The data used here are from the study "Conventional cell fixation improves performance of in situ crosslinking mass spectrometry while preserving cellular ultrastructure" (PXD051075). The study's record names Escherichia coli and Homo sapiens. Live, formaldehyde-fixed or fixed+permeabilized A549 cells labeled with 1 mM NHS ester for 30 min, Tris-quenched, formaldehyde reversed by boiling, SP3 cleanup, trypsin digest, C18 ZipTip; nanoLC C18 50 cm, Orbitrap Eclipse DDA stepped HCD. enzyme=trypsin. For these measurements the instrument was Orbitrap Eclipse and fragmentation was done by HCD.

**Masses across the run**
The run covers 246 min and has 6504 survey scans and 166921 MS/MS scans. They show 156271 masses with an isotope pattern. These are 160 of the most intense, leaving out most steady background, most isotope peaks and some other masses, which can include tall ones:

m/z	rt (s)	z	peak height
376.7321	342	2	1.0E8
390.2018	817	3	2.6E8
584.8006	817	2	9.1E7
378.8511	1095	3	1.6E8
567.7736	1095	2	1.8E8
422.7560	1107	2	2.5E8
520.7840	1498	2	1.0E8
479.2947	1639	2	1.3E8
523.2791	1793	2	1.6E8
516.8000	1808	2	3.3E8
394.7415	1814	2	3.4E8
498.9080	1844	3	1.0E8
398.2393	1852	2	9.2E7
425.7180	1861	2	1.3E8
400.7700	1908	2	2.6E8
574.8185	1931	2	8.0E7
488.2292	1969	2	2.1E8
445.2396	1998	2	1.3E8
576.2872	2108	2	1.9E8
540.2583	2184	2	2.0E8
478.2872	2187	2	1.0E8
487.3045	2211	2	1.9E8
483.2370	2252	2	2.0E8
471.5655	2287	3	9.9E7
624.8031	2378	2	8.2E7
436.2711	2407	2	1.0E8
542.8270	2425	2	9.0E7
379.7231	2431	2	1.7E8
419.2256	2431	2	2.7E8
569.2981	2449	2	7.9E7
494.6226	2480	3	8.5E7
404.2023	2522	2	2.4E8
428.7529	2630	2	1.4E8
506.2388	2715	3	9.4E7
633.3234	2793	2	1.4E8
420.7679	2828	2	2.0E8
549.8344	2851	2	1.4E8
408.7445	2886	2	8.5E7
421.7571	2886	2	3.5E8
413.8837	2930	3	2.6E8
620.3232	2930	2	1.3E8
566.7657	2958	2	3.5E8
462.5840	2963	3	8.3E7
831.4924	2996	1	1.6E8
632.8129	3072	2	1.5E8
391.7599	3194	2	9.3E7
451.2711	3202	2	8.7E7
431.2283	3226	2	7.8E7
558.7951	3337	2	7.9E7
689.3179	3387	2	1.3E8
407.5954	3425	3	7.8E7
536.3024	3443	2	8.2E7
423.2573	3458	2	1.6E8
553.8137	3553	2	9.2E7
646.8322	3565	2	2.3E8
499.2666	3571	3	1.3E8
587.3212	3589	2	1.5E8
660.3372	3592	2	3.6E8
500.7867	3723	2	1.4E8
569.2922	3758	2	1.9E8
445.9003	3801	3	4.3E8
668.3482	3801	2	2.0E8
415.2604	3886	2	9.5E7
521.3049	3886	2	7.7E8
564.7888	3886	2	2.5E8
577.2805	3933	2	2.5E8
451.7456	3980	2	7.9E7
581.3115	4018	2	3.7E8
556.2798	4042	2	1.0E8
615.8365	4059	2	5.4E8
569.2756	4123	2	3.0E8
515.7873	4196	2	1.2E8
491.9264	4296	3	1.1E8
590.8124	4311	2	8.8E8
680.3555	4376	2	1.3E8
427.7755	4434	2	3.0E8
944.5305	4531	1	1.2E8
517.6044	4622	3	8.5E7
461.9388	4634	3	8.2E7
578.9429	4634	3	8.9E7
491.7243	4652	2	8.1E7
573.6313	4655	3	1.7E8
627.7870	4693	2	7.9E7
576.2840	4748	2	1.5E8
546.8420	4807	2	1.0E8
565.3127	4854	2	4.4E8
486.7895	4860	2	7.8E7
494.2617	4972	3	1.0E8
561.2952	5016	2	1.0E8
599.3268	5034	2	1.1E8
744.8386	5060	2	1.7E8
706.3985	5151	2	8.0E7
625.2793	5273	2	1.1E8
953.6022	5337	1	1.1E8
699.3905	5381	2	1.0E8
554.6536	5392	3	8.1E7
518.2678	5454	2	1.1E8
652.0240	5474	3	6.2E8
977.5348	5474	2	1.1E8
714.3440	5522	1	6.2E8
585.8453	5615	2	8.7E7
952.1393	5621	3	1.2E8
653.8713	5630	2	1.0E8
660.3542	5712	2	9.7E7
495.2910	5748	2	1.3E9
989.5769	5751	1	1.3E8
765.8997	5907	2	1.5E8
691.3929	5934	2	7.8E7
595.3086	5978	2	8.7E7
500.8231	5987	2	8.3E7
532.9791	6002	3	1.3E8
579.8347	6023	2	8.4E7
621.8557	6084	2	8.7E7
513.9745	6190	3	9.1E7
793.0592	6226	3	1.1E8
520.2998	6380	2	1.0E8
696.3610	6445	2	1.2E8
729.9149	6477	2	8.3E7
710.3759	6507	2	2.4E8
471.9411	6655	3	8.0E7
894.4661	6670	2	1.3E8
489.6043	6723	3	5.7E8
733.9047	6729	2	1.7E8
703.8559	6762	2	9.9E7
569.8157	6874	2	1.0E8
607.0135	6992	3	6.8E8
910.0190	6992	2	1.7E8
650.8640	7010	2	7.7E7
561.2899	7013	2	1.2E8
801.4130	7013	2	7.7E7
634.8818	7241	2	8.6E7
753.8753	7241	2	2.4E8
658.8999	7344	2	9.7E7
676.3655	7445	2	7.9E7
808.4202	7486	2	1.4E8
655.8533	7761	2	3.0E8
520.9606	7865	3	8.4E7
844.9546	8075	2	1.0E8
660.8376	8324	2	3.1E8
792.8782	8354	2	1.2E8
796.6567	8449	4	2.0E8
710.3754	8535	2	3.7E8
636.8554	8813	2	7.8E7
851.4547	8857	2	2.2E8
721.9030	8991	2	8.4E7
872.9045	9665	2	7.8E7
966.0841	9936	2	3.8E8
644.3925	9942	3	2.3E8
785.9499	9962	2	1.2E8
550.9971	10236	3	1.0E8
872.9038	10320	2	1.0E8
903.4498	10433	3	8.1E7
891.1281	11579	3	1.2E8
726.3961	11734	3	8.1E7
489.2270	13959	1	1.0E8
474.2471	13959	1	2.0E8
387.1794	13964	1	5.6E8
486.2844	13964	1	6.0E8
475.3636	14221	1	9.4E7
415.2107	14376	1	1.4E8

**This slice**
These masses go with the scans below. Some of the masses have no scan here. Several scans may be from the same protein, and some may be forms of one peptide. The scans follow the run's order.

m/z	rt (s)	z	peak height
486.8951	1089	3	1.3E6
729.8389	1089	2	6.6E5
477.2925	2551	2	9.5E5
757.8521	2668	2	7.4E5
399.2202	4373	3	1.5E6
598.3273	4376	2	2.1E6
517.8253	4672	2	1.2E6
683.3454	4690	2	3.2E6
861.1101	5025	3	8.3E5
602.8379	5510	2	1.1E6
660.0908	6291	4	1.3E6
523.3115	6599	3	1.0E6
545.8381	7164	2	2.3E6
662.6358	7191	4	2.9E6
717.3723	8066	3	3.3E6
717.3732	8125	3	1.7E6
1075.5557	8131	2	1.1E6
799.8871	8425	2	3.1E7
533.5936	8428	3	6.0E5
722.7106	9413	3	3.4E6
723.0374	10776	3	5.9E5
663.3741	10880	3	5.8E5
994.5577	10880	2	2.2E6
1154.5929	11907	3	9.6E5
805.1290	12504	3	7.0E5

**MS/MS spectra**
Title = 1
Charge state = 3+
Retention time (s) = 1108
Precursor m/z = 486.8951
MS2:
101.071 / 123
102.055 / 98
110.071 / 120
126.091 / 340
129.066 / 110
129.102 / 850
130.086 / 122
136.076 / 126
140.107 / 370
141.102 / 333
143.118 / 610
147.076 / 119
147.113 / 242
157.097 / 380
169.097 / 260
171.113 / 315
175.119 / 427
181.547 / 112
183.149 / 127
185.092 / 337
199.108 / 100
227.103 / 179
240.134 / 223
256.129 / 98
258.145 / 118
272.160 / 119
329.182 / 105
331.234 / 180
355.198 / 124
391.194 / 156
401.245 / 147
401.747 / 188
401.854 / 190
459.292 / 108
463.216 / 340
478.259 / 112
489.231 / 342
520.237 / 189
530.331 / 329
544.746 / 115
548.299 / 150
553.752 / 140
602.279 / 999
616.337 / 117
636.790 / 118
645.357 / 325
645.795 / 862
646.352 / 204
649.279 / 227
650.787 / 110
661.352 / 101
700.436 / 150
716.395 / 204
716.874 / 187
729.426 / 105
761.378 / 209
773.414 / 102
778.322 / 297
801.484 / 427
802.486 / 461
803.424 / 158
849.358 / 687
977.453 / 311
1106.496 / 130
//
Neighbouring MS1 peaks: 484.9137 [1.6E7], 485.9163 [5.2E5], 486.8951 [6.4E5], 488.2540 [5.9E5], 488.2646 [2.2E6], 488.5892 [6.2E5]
Leading candidate: APSPEKAEEESER
Reliability: 99%
Source protein: Asparagine synthetase [glutamine-hydrolyzing] (ASNS, P08243)
Fragment assignments: 175.119 y1; 391.194 y3; 520.237 y4; 649.279 y5; 778.322 y6; 849.358 y7; 977.453 y8; 489.231 y8++; 1106.496 y9; 553.752 y9++; 602.279 y10++; 401.854 y10+++; 645.795 y11++; 463.216 y12+++; 169.097 b2; 256.129 b3; 544.746 y9-H2O++; 636.790 y11-H2O++; 141.102 a2; 329.182 int. EKA; 355.198 int. PEK; 102.055 immonium E

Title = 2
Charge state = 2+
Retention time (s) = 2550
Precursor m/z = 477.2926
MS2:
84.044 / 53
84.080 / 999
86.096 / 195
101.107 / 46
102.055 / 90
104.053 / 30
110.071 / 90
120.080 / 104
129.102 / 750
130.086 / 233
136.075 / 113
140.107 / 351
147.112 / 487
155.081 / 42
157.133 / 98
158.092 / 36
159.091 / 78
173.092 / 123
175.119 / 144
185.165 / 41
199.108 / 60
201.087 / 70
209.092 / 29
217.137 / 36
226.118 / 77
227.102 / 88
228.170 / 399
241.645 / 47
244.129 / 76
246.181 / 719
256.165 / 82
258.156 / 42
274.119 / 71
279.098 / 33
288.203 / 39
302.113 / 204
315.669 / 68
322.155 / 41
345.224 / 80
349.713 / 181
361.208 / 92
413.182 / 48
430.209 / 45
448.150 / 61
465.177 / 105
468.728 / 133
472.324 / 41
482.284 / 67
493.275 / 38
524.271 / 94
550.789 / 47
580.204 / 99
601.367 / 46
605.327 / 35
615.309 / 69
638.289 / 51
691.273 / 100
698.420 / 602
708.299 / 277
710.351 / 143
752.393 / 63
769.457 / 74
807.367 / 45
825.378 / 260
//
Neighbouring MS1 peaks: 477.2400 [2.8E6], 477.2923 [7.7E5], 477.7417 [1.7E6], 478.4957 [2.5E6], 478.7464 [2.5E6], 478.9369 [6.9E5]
Leading candidate: K[Propionyl]APEK[Propionyl]LR
Reliability: 90%
Source protein: Vacuolar protein sorting-associated protein 26A (VPS26A, O75436)
Fragment assignments: 175.119 y1; 288.203 y2; 472.324 y3; 601.367 y4; 698.420 y5; 349.713 y5++; 769.457 y6; 256.165 b2; 158.092 y1-NH3; 157.133 a1; 228.170 a2; 84.044 immonium E-H2O; 86.096 immonium L/I; 102.055 immonium E

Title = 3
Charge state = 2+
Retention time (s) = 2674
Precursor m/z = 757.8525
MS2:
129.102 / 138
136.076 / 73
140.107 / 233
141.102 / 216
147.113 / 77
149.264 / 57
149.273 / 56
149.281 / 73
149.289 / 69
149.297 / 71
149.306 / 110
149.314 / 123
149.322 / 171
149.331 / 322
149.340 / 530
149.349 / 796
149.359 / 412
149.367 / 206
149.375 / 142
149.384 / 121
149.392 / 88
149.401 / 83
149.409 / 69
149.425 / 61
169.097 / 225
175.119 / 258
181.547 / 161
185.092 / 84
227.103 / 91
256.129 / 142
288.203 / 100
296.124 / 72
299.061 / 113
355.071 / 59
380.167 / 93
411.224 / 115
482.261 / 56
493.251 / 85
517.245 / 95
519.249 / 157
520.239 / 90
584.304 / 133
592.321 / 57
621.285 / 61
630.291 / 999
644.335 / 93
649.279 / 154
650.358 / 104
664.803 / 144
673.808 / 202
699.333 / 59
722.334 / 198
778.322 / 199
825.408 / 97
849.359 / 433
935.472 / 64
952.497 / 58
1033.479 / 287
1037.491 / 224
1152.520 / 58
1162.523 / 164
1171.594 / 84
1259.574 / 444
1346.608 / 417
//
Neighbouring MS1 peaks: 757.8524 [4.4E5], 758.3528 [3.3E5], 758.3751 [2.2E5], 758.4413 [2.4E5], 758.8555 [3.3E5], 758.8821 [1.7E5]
Relative to scan 1, this peptide measures about 56.03 Da heavier. Shared peaks include scan 1's b2, b3, y1, y4, y5, y6 and y7. Moved by the same mass, divided by the ion's charge: scan 1's y8 to 1033.479, y8++ to 517.245, y9 to 1162.523, y10++ to 630.291, y11++ to 673.808.
Leading candidate: APSPEK[Propionyl]AEEESER
Reliability: 90%
Source protein: Asparagine synthetase [glutamine-hydrolyzing] (ASNS, P08243)
Fragment assignments: 175.119 y1; 520.239 y4; 649.279 y5; 778.322 y6; 849.359 y7; 1033.479 y8; 517.245 y8++; 1162.523 y9; 1259.574 y10; 630.291 y10++; 1346.608 y11; 673.808 y11++; 722.334 y12++; 169.097 b2; 256.129 b3; 621.285 y10-H2O++; 664.803 y11-H2O++; 141.102 a2; 185.092 int. PS; 227.103 int. PE; 411.224 int. PEK[Propionyl]; 482.261 int. PEK[Propionyl]A

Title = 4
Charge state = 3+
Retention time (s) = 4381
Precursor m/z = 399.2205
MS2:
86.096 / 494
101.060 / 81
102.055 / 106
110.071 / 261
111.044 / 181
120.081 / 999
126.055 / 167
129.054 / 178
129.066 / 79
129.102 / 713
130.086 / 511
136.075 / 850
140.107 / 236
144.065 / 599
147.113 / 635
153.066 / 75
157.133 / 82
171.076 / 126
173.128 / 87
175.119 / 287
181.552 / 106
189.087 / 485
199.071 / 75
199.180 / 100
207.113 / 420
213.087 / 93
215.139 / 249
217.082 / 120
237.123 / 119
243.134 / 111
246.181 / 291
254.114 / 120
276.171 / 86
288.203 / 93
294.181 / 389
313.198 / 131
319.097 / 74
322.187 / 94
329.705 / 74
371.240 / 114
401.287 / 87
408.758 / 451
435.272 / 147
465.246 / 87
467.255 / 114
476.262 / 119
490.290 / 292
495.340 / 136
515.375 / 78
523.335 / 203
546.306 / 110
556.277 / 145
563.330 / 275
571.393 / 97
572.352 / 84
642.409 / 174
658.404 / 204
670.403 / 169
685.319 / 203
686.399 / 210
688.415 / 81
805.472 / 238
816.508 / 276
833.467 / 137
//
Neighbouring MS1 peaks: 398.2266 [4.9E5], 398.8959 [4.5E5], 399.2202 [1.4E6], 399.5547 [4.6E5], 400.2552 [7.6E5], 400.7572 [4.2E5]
Leading candidate: DTYGVRPLFK
Reliability: 90%
Source protein: Asparagine synthetase [glutamine-hydrolyzing] (ASNS, P08243)
Fragment assignments: 147.113 y1; 294.181 y2; 816.508 y7; 408.758 y7++; 490.290 y8++; 217.082 b2; 129.102 y1-H2O; 130.086 y1-NH3; 276.171 y2-H2O; 199.071 b2-H2O; 189.087 a2; 313.198 int. GVR; 476.262 int. YGVR; 86.096 immonium L/I; 120.081 immonium F; 136.075 immonium Y

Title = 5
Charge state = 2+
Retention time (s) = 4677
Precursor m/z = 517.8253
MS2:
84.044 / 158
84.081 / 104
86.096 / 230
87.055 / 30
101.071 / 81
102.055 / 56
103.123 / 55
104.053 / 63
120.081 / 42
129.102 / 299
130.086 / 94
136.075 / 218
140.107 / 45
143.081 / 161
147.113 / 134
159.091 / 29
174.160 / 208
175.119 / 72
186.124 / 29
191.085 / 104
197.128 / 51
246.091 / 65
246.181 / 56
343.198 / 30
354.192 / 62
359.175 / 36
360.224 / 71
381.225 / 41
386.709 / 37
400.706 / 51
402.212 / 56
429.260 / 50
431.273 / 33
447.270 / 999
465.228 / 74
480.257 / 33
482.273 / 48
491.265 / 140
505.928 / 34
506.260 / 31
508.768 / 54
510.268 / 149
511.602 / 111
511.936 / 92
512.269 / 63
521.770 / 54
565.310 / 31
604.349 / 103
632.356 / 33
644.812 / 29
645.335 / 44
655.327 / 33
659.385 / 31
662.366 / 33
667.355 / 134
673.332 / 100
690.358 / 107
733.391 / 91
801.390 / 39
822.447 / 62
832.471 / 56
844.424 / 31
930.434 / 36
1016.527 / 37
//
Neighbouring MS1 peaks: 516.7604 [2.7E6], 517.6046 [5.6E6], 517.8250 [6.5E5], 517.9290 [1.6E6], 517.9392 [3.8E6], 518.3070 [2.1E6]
Leading candidate: K[Propionyl]MKFALLK
Reliability: 20%
Lower-ranked matches: KMK[Propionyl]FALLK [5%]; anything else [75%]
Localization is not certain.
Source protein: Protein disulfide-isomerase A6 (PDIA6, Q15084), if the peptide is right
Fragment assignments (top candidate): 147.113 y1; 662.366 b5; 129.102 y1-H2O; 130.086 y1-NH3; 645.335 b5-NH3; 84.081 immonium K-NH3; 86.096 immonium L/I; 104.053 immonium M; 120.081 immonium F

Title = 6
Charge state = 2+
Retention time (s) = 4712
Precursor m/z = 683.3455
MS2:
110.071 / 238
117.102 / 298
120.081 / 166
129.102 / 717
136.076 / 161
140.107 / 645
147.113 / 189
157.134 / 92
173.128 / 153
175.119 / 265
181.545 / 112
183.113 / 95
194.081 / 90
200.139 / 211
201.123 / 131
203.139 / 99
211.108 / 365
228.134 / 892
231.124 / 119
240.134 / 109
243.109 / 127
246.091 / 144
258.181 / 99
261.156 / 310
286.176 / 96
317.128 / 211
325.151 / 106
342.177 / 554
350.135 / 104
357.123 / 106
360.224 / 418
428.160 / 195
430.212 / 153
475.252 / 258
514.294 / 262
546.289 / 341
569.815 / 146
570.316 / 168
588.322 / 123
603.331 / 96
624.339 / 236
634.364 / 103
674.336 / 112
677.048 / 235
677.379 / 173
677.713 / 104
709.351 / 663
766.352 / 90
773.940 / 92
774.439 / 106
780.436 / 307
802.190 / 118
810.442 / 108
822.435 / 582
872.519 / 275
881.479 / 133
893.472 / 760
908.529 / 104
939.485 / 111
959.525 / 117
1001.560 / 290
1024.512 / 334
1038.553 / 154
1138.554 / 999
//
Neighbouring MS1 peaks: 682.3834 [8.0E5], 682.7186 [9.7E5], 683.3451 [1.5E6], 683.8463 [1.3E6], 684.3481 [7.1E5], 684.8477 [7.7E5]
Leading candidate: VQNMALYADVGGK
Reliability: 99%
Source protein: Translocon-associated protein subunit delta (SSR4, P51571)
Fragment assignments: 147.113 y1; 261.156 y3; 360.224 y4; 475.252 y5; 546.289 y6; 709.351 y7; 822.435 y8; 893.472 y9; 1024.512 y10; 1138.554 y11; 228.134 b2; 342.177 b3; 129.102 y1-H2O; 211.108 b2-NH3; 325.151 b3-NH3; 200.139 a2; 674.336 precursor-H2O++; 243.109 int. QN; 246.091 int. NM; 317.128 int. NMA; 350.135 int. YAD; 430.212 int. NMAL; 136.076 immonium Y

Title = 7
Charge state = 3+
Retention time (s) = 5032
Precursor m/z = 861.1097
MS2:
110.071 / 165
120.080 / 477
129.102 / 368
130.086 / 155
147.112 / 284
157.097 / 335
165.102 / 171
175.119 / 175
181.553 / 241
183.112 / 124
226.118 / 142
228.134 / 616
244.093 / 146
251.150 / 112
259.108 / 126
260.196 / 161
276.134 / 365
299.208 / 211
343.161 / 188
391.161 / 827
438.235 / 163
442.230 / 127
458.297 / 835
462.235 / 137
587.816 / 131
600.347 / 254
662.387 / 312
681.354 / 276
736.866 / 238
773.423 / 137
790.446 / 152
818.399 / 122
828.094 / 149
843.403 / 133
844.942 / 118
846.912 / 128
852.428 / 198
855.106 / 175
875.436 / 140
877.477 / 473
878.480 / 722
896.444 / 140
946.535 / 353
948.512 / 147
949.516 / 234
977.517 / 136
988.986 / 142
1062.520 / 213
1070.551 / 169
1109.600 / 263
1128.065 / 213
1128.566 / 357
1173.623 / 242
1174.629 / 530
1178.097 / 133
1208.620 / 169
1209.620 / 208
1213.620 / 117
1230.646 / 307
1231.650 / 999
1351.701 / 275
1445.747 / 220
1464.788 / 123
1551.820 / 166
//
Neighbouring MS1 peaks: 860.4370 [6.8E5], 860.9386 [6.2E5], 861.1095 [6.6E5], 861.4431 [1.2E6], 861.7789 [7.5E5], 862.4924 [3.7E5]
Leading candidate: VGAVDADKHHSLGGQYGVQGFPTIK
Reliability: 99%
Source protein: Protein disulfide-isomerase A6 (PDIA6, Q15084)
Fragment assignments: 147.112 y1; 260.196 y2; 458.297 y4; 662.387 y6; 790.446 y7; 946.535 y9; 1109.600 y10; 1351.701 y13; 1464.788 y14; 1551.820 y15; 844.942 y16++; 977.517 y18++; 1070.551 y20++; 1128.065 y21++; 828.094 y24+++; 157.097 b2; 228.134 b3; 442.230 b5; 736.866 b15++; 818.399 b16++; 846.912 b17++; 896.444 b18++; 988.986 b20++; 1062.520 b21++; 130.086 y1-NH3; 773.423 y7-NH3; 875.436 b9-H2O; 129.102 a2; 855.106 precursor-H2O+++; 343.161 int. GAVD; 110.071 immonium H; 120.080 immonium F; 1128.566 y21++ isotope

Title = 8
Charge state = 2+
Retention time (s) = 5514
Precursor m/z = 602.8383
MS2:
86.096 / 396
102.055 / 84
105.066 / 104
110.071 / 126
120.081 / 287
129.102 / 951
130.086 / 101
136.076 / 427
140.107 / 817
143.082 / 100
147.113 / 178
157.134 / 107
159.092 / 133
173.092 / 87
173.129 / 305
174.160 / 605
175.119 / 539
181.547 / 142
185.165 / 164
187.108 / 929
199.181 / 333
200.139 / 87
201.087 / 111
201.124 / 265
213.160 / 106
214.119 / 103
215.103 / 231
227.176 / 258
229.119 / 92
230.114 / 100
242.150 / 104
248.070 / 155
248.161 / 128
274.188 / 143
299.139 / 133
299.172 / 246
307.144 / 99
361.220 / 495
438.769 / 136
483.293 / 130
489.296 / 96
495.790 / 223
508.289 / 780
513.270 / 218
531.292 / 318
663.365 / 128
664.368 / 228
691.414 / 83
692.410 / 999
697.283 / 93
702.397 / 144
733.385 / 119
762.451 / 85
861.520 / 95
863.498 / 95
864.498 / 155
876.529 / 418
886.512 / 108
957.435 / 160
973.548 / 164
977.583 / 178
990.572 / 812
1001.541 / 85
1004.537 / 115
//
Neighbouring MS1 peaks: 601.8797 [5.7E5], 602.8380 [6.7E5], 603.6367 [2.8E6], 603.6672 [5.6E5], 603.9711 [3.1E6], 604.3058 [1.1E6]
Leading candidate: DVNK[Propionyl]K[Propionyl]FSVR
Reliability: 90%
Source protein: Vacuolar protein sorting-associated protein 26A (VPS26A, O75436)
Fragment assignments: 175.119 y1; 274.188 y2; 361.220 y3; 508.289 y4; 692.410 y5; 876.529 y6; 438.769 y6++; 990.572 y7; 495.790 y7++; 215.103 b2; 513.270 b4; 973.548 y7-NH3; 187.108 a2; 483.293 int. NK[Propionyl]K[Propionyl]; 120.081 immonium F

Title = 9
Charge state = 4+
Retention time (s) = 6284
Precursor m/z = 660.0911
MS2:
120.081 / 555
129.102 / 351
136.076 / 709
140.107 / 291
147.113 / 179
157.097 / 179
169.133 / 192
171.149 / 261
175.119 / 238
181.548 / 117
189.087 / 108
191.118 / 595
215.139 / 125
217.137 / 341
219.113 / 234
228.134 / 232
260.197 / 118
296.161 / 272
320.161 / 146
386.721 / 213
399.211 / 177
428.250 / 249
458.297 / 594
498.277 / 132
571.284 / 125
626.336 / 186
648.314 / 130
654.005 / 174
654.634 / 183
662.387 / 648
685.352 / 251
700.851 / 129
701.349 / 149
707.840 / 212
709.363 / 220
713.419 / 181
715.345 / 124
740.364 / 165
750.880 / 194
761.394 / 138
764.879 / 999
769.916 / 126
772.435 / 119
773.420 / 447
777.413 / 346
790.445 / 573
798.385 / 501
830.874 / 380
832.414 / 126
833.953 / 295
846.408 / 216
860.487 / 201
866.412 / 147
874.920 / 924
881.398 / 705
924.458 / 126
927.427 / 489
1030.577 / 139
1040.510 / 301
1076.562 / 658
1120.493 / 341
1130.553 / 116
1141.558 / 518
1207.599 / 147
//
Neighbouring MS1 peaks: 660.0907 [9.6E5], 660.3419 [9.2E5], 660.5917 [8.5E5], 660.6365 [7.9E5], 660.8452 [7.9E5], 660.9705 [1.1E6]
Leading candidate: VGAVDADK[Propionyl]HHSLGGQYGVQGFPTIK
Reliability: 30%
Lower-ranked matches: anything else [70%]
Source protein: Protein disulfide-isomerase A6 (PDIA6, Q15084), if the peptide is right
Fragment assignments: 147.113 y1; 260.197 y2; 458.297 y4; 662.387 y6; 790.445 y7; 157.097 b2; 228.134 b3; 700.851 b14++; 764.879 b15++; 846.408 b16++; 874.920 b17++; 924.458 b18++; 772.435 y7-H2O; 773.420 y7-NH3; 386.721 y7-H2O++; 866.412 b17-NH3++; 129.102 a2; 215.139 int. TI; 320.161 int. YGV; 120.081 immonium F; 136.076 immonium Y; 701.349 b14++ isotope

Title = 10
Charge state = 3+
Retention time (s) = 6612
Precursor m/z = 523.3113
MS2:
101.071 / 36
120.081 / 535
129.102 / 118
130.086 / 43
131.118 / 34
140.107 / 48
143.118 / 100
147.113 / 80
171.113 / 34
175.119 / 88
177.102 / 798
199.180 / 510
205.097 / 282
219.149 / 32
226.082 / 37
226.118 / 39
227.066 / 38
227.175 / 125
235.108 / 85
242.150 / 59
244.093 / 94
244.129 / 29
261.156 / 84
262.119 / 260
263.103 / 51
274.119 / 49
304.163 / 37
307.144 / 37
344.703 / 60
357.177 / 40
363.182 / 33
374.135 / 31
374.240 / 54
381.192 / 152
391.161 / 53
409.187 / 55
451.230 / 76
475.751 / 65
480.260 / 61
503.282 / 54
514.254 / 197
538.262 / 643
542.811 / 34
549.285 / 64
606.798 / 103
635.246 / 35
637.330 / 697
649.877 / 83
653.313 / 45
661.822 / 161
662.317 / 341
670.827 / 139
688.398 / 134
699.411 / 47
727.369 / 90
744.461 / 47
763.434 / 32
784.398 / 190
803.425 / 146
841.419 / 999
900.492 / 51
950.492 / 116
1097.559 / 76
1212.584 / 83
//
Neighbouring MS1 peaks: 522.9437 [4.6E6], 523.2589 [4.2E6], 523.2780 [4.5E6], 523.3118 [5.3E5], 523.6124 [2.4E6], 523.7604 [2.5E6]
Leading candidate: GLVTLK[Propionyl]HSATPFLK
Reliability: 40%
Lower-ranked matches: anything else [60%]
Source protein: Asparagine synthetase [glutamine-hydrolyzing] (ASNS, P08243), if the peptide is right
Fragment assignments: 147.113 y1; 763.434 y7; 900.492 y8; 542.811 y9++; 649.877 y11++; 699.411 y12++; 171.113 b2; 129.102 y1-H2O; 130.086 y1-NH3; 143.118 a2; 120.081 immonium F

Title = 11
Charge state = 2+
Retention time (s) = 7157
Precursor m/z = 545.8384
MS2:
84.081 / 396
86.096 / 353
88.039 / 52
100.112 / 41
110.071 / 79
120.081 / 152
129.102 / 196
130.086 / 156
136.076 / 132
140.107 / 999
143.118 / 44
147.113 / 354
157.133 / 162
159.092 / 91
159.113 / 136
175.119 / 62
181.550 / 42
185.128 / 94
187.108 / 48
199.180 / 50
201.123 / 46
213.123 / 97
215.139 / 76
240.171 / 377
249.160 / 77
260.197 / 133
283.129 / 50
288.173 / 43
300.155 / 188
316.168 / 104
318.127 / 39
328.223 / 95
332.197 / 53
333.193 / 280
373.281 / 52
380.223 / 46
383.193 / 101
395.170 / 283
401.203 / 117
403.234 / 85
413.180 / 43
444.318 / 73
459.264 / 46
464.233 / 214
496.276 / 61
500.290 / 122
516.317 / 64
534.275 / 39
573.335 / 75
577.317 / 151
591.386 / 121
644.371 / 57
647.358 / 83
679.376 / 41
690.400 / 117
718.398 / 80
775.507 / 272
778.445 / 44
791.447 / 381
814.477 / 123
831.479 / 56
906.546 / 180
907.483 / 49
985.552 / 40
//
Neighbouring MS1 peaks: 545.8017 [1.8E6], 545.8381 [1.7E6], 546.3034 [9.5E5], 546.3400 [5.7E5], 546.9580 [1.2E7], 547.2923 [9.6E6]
Leading candidate: K[Propionyl]MK[Propionyl]FALLK
Reliability: 55%
Lower-ranked matches: [Propionyl]-KMK[Propionyl]FALLK [30%]
Localization is not certain.
Source protein: Protein disulfide-isomerase A6 (PDIA6, Q15084)
Fragment assignments (top candidate): 147.113 y1; 260.197 y2; 373.281 y3; 444.318 y4; 591.386 y5; 775.507 y6; 906.546 y7; 316.168 b2; 500.290 b3; 647.358 b4; 718.398 b5; 831.479 b6; 129.102 y1-H2O; 130.086 y1-NH3; 157.133 a1; 288.173 a2; 690.400 a5; 332.197 int. FAL; 403.234 int. K[Propionyl]FA; 516.317 int. K[Propionyl]FAL; 534.275 int. MK[Propionyl]FA; 84.081 immonium K-NH3; 86.096 immonium L/I; 120.081 immonium F

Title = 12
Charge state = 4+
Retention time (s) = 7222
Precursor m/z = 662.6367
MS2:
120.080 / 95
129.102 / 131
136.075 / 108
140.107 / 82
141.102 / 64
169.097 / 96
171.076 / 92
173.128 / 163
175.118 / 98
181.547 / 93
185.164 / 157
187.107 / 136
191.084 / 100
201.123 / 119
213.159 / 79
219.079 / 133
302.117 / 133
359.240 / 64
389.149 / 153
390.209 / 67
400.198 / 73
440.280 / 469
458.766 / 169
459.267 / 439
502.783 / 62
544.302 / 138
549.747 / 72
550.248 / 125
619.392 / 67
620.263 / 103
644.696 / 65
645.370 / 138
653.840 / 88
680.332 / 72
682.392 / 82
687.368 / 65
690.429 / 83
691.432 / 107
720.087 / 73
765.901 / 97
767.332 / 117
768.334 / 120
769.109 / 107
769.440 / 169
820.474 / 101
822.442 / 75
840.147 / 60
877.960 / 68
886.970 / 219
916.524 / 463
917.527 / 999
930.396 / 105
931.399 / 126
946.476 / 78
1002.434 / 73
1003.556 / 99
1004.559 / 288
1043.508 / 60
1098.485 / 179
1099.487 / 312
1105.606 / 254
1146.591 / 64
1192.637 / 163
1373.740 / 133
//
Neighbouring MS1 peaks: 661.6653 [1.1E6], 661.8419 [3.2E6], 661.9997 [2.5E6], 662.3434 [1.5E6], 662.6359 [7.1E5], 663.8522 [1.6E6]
Leading candidate: not identified
A peptide near this m/z would explain some peaks: MSTSPEAFLALR/2 at m/z 661.84, with 175.118 y1; 219.079 b2; 359.240 y3; 619.392 y5; 690.429 y6; 916.524 y8; 1003.556 y9

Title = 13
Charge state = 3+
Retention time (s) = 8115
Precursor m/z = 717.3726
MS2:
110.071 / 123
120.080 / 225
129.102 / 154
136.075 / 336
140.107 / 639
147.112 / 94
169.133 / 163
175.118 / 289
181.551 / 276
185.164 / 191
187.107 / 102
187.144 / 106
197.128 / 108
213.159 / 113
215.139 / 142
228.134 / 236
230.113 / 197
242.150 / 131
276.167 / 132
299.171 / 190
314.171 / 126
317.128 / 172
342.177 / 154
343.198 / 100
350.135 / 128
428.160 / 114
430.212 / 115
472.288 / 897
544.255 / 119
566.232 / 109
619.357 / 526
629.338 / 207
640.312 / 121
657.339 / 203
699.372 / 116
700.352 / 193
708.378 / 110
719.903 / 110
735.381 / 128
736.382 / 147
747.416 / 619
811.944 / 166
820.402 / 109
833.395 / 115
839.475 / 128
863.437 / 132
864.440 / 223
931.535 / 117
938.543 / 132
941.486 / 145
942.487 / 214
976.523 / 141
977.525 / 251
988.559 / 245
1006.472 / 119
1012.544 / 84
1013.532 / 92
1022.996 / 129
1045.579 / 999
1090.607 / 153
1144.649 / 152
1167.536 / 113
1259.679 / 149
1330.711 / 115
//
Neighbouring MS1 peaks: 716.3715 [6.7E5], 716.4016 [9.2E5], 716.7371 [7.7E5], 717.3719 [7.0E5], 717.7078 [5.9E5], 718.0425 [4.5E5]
Relative to scan 6, the neutral mass is about 784.42 Da heavier. The peaks in common include scan 6's b2 and b3. Moved by the same mass: that scan's y1 to 931.535 (y7 here), y3 to 1045.579 (y9 here), y4 to 1144.649 (y10 here), y5 to 1259.679 (y11 here), y6 to 1330.711 (y12 here).
Leading candidate: VQNMALYADVGGK[Propionyl]QFPVTR
Reliability: 90%
Source protein: Translocon-associated protein subunit delta (SSR4, P51571)
Fragment assignments: 175.118 y1; 276.167 y2; 472.288 y4; 619.357 y5; 747.416 y6; 931.535 y7; 988.559 y8; 1045.579 y9; 1144.649 y10; 1259.679 y11; 1330.711 y12; 228.134 b2; 342.177 b3; 544.255 b5; 657.339 b6; 820.402 b7; 1006.472 b9; 640.312 b6-NH3; 169.133 int. PV-CO; 197.128 int. PV; 242.150 int. GK[Propionyl]; 299.171 int. GGK[Propionyl]; 317.128 int. NMA; 350.135 int. YAD; 430.212 int. NMAL; 120.080 immonium F; 136.075 immonium Y

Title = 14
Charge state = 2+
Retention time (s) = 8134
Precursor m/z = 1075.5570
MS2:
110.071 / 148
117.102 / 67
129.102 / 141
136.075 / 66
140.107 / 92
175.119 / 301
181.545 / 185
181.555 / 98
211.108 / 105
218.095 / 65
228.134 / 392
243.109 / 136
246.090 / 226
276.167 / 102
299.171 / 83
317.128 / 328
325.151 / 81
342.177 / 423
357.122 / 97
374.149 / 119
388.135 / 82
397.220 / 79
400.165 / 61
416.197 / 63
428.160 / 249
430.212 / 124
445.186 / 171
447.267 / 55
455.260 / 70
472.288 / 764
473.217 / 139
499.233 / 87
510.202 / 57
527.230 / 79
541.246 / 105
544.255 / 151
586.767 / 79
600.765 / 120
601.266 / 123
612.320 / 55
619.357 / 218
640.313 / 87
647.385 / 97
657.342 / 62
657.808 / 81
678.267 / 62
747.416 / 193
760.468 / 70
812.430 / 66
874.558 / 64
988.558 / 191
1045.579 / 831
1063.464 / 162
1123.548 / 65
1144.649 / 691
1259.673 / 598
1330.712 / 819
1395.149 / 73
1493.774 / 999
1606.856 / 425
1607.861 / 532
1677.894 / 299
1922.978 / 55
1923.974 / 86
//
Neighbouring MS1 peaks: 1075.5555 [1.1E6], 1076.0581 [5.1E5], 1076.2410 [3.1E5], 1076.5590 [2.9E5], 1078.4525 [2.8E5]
The same neutral mass as scan 13, in a different charge state and at about the same time. The peaks in common include that scan's y4, y5, y6, y8, y9, y10, y11 and y12.
Leading candidate: VQNMALYADVGGK[Propionyl]QFPVTR
Reliability: 90%
Source protein: Translocon-associated protein subunit delta (SSR4, P51571)
Fragment assignments: 175.119 y1; 276.167 y2; 472.288 y4; 619.357 y5; 747.416 y6; 988.558 y8; 1045.579 y9; 1144.649 y10; 1259.673 y11; 1330.712 y12; 1493.774 y13; 1606.856 y14; 1677.894 y15; 1922.978 y17; 228.134 b2; 342.177 b3; 473.217 b4; 544.255 b5; 657.342 b6; 455.260 y4-NH3; 211.108 b2-NH3; 325.151 b3-NH3; 527.230 b5-NH3; 640.313 b6-NH3; 218.095 int. NM-CO; 243.109 int. QN; 246.090 int. NM; 299.171 int. GGK[Propionyl]; 317.128 int. NMA; 374.149 int. QNM; 430.212 int. NMAL; 445.186 int. QNMA; 136.075 immonium Y; 1607.861 y14 isotope; 1923.974 y17 isotope

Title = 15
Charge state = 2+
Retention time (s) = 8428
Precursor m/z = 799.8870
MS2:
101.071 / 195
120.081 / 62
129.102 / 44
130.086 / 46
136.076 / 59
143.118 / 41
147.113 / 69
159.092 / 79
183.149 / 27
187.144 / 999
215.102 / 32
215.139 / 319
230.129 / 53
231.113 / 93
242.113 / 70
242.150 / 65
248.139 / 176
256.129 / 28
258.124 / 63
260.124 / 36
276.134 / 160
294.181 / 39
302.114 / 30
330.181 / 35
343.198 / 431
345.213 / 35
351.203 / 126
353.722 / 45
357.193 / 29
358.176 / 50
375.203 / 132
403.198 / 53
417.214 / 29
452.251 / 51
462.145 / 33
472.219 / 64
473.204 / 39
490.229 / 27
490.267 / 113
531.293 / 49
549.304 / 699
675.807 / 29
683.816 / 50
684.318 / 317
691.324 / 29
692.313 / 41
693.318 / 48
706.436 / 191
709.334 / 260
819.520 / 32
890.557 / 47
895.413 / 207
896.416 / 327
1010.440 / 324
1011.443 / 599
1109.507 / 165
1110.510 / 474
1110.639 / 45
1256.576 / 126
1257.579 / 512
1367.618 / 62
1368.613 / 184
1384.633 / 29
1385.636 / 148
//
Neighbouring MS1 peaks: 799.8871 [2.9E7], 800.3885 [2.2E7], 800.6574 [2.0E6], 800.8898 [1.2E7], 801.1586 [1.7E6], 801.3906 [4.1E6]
Leading candidate: TIQFVDWC[Carbamidomethyl]PTGFK
Reliability: 99%
Source protein: Tubulin alpha-1A chain (TUBA1A, Q71U36) (or a close relative)
Fragment assignments: 147.113 y1; 294.181 y2; 351.203 y3; 452.251 y4; 549.304 y5; 709.334 y6; 895.413 y7; 1010.440 y8; 1109.507 y9; 1256.576 y10; 1384.633 y11; 215.139 b2; 343.198 b3; 490.267 b4; 129.102 y1-H2O; 130.086 y1-NH3; 531.293 y5-H2O; 691.324 y6-H2O; 692.313 y6-NH3; 1367.618 y11-NH3; 683.816 y11-H2O++; 187.144 a2; 215.102 int. VD; 242.150 int. IQ; 248.139 int. QF-CO; 256.129 int. PTG; 276.134 int. QF; 302.114 int. DW; 375.203 int. QFV; 403.198 int. PTGF; 462.145 int. DWC[Carbamidomethyl]; 490.229 int. QFVD; 101.071 immonium Q; 120.081 immonium F; 159.092 immonium W
Probably mixed in: TTGIVM[Oxidation]DSGDGVTHTVPIYEGYALPHAILR/4 at m/z 800.66, with 260.124 b3; 706.436 y6; 819.520 y7; 890.557 y8; 1110.639 y10

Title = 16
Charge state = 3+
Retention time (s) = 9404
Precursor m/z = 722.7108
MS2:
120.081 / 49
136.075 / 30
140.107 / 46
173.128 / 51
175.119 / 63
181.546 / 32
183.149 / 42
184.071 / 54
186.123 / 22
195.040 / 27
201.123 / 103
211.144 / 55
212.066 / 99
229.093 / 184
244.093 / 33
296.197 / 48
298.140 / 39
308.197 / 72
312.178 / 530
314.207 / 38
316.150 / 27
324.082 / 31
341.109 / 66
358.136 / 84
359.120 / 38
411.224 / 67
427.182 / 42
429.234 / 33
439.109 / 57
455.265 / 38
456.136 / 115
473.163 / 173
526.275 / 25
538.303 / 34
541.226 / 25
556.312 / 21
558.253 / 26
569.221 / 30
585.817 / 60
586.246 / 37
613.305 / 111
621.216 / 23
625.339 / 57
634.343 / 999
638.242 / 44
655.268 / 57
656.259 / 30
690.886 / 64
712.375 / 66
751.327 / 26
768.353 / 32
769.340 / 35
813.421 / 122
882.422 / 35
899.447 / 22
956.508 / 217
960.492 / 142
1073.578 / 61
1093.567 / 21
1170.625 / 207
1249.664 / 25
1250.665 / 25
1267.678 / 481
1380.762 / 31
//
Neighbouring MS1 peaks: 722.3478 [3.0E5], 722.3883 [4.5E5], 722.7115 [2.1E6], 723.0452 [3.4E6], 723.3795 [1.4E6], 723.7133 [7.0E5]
Leading candidate: NNEDISIIPPLFTVSVDHR
Reliability: 99%
Source protein: Translocon-associated protein subunit delta (SSR4, P51571)
Fragment assignments: 175.119 y1; 312.178 y2; 526.275 y4; 613.305 y5; 712.375 y6; 813.421 y7; 960.492 y8; 1073.578 y9; 1170.625 y10; 585.817 y10++; 1267.678 y11; 634.343 y11++; 1380.762 y12; 690.886 y12++; 229.093 b2; 358.136 b3; 473.163 b4; 586.246 b5; 899.447 b8; 1249.664 y11-H2O; 625.339 y11-H2O++; 212.066 b2-NH3; 341.109 b3-NH3; 456.136 b4-NH3; 569.221 b5-NH3; 655.268 b6-H2O; 768.353 b7-H2O; 769.340 b7-NH3; 882.422 b8-NH3; 558.253 a5; 173.128 int. IS-CO; 183.149 int. IP-CO; 201.123 int. IS; 211.144 int. IP; 244.093 int. NE; 296.197 int. ISI-H2O; 298.140 int. DIS-H2O; 308.197 int. IPP; 314.207 int. ISI; 316.150 int. DIS; 359.120 int. NED; 429.234 int. DISI; 455.265 int. PPLF; 556.312 int. PPLFT; 120.081 immonium F; 1250.665 y11-H2O isotope

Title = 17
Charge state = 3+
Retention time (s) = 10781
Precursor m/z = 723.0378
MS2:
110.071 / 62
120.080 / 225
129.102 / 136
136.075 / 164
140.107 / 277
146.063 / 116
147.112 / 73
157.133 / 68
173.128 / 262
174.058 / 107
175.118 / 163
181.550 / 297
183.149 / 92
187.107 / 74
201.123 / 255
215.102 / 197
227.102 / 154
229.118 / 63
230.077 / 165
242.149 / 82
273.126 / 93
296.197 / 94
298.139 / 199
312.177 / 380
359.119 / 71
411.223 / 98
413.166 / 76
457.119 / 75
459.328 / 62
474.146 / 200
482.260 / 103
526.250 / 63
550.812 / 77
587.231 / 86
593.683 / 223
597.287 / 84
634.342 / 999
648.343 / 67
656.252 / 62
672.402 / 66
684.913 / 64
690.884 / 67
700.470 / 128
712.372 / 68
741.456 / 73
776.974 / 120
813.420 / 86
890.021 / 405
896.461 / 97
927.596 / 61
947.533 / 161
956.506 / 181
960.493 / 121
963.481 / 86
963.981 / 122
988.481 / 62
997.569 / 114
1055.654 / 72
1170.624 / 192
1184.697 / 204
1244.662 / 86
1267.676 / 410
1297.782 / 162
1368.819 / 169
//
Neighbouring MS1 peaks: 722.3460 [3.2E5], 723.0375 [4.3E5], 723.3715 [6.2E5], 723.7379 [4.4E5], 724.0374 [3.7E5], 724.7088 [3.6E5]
Against scan 16, the neutral mass is about 0.98 Da heavier. The peaks in common include that scan's y2, y6, y7, y8, y10, y11, y11++ and y12++. Shifted by that mass: scan 16's b2 to 230.077, b3 to 359.119, b4 to 474.146, b5 to 587.231.
Leading candidate: NN[Deamidated]EDISIIPPLFTVSVDHR
Reliability: 75%
Lower-ranked matches: N[Deamidated]NEDISIIPPLFTVSVDHR [25%]
Localization is not certain.
Source protein: Translocon-associated protein subunit delta (SSR4, P51571)
Fragment assignments (top candidate): 175.118 y1; 312.177 y2; 712.372 y6; 813.420 y7; 960.493 y8; 1170.624 y10; 1267.676 y11; 634.342 y11++; 690.884 y12++; 230.077 b2; 359.119 b3; 474.146 b4; 587.231 b5; 457.119 b4-NH3; 656.252 b6-H2O; 988.481 b18-NH3++; 110.071 immonium H; 120.080 immonium F

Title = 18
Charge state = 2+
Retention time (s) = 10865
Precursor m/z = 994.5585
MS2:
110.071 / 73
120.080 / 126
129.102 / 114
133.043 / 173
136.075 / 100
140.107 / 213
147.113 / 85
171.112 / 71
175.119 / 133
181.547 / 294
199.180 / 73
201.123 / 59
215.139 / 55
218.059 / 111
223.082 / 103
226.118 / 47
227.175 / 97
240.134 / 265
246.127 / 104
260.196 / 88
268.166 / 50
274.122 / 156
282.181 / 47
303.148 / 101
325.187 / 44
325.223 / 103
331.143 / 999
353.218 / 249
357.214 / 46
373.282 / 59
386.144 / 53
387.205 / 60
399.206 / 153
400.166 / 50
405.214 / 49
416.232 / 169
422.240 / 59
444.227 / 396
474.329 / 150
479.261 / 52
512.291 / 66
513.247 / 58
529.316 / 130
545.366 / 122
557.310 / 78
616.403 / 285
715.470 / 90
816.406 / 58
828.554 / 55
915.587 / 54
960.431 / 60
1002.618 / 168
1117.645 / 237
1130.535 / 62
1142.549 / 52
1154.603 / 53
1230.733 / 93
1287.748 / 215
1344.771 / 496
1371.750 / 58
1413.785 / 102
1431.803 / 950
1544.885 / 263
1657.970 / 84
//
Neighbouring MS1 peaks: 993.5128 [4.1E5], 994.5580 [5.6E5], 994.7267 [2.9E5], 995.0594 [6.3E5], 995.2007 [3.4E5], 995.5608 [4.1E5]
Leading candidate: IGC[Carbamidomethyl]LLSGGLDSSLVAATLLK
Reliability: 99%
Source protein: Asparagine synthetase [glutamine-hydrolyzing] (ASNS, P08243)
Fragment assignments: 147.113 y1; 260.196 y2; 373.282 y3; 474.329 y4; 545.366 y5; 616.403 y6; 715.470 y7; 828.554 y8; 915.587 y9; 1002.618 y10; 1117.645 y11; 1230.733 y12; 1287.748 y13; 1344.771 y14; 1431.803 y15; 1544.885 y16; 1657.970 y17; 171.112 b2; 331.143 b3; 444.227 b4; 557.310 b5; 129.102 y1-H2O; 1413.785 y15-H2O; 1142.549 b12-H2O; 303.148 a3; 416.232 a4; 529.316 a5; 199.180 int. LL-CO; 201.123 int. LS; 215.139 int. TL; 218.059 int. GC[Carbamidomethyl]; 227.175 int. LL; 246.127 int. C[Carbamidomethyl]L-CO; 274.122 int. C[Carbamidomethyl]L; 357.214 int. AATL; 387.205 int. C[Carbamidomethyl]LL; 133.043 immonium C(cam)

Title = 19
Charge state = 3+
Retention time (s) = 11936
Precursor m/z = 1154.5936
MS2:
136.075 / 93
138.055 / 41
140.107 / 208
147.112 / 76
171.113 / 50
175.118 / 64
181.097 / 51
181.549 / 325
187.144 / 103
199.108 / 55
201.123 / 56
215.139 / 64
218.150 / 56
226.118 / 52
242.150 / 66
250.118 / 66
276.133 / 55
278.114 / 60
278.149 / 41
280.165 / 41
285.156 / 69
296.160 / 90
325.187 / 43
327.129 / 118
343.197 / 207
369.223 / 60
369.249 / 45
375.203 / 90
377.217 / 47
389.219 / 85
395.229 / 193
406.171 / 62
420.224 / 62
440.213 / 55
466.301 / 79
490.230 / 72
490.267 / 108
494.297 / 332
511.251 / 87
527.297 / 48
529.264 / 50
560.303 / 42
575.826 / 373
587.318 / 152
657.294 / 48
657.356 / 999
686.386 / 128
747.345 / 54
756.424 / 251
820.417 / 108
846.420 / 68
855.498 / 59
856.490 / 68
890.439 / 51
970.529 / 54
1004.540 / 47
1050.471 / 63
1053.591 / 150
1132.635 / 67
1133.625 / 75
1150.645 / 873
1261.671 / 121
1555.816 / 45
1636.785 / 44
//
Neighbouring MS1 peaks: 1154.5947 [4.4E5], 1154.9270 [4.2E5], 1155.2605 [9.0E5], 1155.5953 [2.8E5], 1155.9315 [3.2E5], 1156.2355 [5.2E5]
Leading candidate: TIQFVDWC[Carbamidomethyl]PTGFK[Propionyl]VGINYQPPTVVPGGDLAK isolated at M+1
Reliability: 90%
Source protein: Tubulin alpha-1A chain (TUBA1A, Q71U36) (or a close relative)
Fragment assignments: 147.112 y1; 218.150 y2; 560.303 y6; 657.356 y7; 756.424 y8; 855.498 y9; 1053.591 y11; 527.297 y11++; 1150.645 y12; 575.826 y12++; 1555.816 y15; 215.139 b2; 343.197 b3; 490.267 b4; 890.439 b7; 1050.471 b8; 1636.785 b13; 201.123 y2-NH3; 1132.635 y12-H2O; 1133.625 y12-NH3; 1261.671 y13-NH3; 325.187 b3-H2O; 187.144 a2; 171.113 int. GI; 181.097 int. PT-H2O; 199.108 int. PT; 226.118 int. QP; 242.150 int. IQ; 250.118 int. NY-CO; 276.133 int. QF; 278.114 int. NY; 278.149 int. PPT-H2O; 285.156 int. GIN; 296.160 int. PPT; 327.129 int. PGGD; 375.203 int. QFV; 389.219 int. IQF; 395.229 int. PPTV; 406.171 int. NYQ; 440.213 int. PGGDL; 490.230 int. QFVD; 494.297 int. PPTVV; 511.251 int. PGGDLA; 587.318 int. PTGFK[Propionyl]; 686.386 int. PTGFK[Propionyl]V; 136.075 immonium Y

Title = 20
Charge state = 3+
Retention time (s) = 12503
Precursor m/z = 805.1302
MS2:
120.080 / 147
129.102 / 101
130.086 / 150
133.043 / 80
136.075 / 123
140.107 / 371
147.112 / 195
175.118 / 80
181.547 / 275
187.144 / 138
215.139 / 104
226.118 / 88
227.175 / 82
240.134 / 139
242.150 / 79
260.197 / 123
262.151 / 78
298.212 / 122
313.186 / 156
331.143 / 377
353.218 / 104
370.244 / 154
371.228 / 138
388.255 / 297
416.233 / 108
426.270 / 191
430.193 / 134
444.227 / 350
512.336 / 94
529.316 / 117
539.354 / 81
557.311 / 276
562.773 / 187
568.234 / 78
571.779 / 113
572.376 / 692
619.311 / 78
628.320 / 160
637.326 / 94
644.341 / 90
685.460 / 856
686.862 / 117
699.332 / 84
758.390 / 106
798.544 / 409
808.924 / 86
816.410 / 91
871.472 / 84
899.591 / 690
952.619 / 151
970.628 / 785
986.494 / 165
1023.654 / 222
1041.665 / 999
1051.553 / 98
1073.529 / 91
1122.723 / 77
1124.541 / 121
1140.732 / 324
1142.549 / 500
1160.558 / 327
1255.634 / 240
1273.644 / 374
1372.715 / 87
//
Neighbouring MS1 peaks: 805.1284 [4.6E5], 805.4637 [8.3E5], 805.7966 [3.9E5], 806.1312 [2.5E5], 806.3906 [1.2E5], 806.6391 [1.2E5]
Against scan 18, this peptide measures about 425.27 Da heavier. The peaks in common include that scan's b3, b4, b5, y1 and y2. Shifted by that mass: scan 18's y3 to 798.544 (y6 here), y4 to 899.591 (y7 here), y5 to 970.628 (y8 here), y6 to 1041.665 (y9 here), y7 to 1140.732 (y10 here).
Leading candidate: IGC[Carbamidomethyl]LLSGGLDSSLVAATLLK[Propionyl]QLK
Reliability: 90%
Source protein: Asparagine synthetase [glutamine-hydrolyzing] (ASNS, P08243)
Fragment assignments: 147.112 y1; 260.197 y2; 388.255 y3; 572.376 y4; 685.460 y5; 798.544 y6; 899.591 y7; 970.628 y8; 1041.665 y9; 1140.732 y10; 331.143 b3; 444.227 b4; 557.311 b5; 644.341 b6; 758.390 b8; 871.472 b9; 986.494 b10; 1073.529 b11; 1160.558 b12; 1273.644 b13; 1372.715 b14; 129.102 y1-H2O; 130.086 y1-NH3; 370.244 y3-H2O; 371.228 y3-NH3; 952.619 y8-H2O; 1023.654 y9-H2O; 512.336 y9-H2O++; 1122.723 y10-H2O; 1142.549 b12-H2O; 1255.634 b13-H2O; 416.233 a4; 529.316 a5; 187.144 int. TL-CO; 215.139 int. TL; 227.175 int. LL; 242.150 int. QL; 298.212 int. LK[Propionyl]; 313.186 int. K[Propionyl]Q; 426.270 int. LK[Propionyl]Q; 539.354 int. LLK[Propionyl]Q; 133.043 immonium C(cam)

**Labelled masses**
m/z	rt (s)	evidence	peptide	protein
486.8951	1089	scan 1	APSPEKAEEESER	ASNS
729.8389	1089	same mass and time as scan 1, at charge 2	APSPEKAEEESER	ASNS
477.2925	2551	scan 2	K[Propionyl]APEK[Propionyl]LR	VPS26A
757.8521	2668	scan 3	APSPEK[Propionyl]AEEESER	ASNS
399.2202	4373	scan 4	DTYGVRPLFK	ASNS
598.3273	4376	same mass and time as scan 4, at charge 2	DTYGVRPLFK	ASNS
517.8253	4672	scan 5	K[Propionyl]MKFALLK (only a guess)	PDIA6, if the peptide is right
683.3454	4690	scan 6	VQNMALYADVGGK	SSR4
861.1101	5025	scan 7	VGAVDADKHHSLGGQYGVQGFPTIK	PDIA6
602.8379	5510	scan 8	DVNK[Propionyl]K[Propionyl]FSVR	VPS26A
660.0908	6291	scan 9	VGAVDADK[Propionyl]HHSLGGQYGVQGFPTIK (only a guess)	PDIA6, if the peptide is right
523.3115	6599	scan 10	GLVTLK[Propionyl]HSATPFLK (only a guess)	ASNS, if the peptide is right
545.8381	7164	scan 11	K[Propionyl]MK[Propionyl]FALLK (site uncertain)	PDIA6
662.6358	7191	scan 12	unknown	-
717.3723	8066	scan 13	VQNMALYADVGGK[Propionyl]QFPVTR	SSR4
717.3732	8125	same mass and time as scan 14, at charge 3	VQNMALYADVGGK[Propionyl]QFPVTR	SSR4
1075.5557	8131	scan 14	VQNMALYADVGGK[Propionyl]QFPVTR	SSR4
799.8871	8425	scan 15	TIQFVDWC[Carbamidomethyl]PTGFK	TUBA1A (or a close relative)
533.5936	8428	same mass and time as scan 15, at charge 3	TIQFVDWC[Carbamidomethyl]PTGFK	TUBA1A (or a close relative)
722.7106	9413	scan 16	NNEDISIIPPLFTVSVDHR	SSR4
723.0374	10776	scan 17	NN[Deamidated]EDISIIPPLFTVSVDHR (site uncertain)	SSR4
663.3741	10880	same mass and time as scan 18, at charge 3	IGC[Carbamidomethyl]LLSGGLDSSLVAATLLK	ASNS
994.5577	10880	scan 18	IGC[Carbamidomethyl]LLSGGLDSSLVAATLLK	ASNS
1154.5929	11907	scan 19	TIQFVDWC[Carbamidomethyl]PTGFK[Propionyl]VGINYQPPTVVPGGDLAK isolated at M+1	TUBA1A (or a close relative)
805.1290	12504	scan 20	IGC[Carbamidomethyl]LLSGGLDSSLVAATLLK[Propionyl]QLK	ASNS

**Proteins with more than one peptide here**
- Scans 1, 3, 4, 18 and 20: 4 peptides of Asparagine synthetase [glutamine-hydrolyzing] (ASNS, P08243). These scans cover residues 138-147, 253-275 and 380-392 of its 561 residues. Scan 10 may belong here too.
- Scans 2 and 8: 2 peptides of Vacuolar protein sorting-associated protein 26A (VPS26A, O75436). These scans cover residues 263-271 and 297-303 of its 327 residues.
- Scans 6, 13, 14, 16 and 17: 3 peptides of Translocon-associated protein subunit delta (SSR4, P51571). These scans cover residues 61-79 and 121-139 of its 173 residues.
- Scans 7 and 11: 2 peptides of Protein disulfide-isomerase A6 (PDIA6, Q15084). These scans cover residues 78-102 and 366-373 of its 440 residues. Scans 5 and 9 may belong here too.
- Scans 15 and 19: 2 peptides of Tubulin alpha-1A chain (TUBA1A, Q71U36). These scans cover residues 340-370 of its 451 residues. Each could also come from a close relative.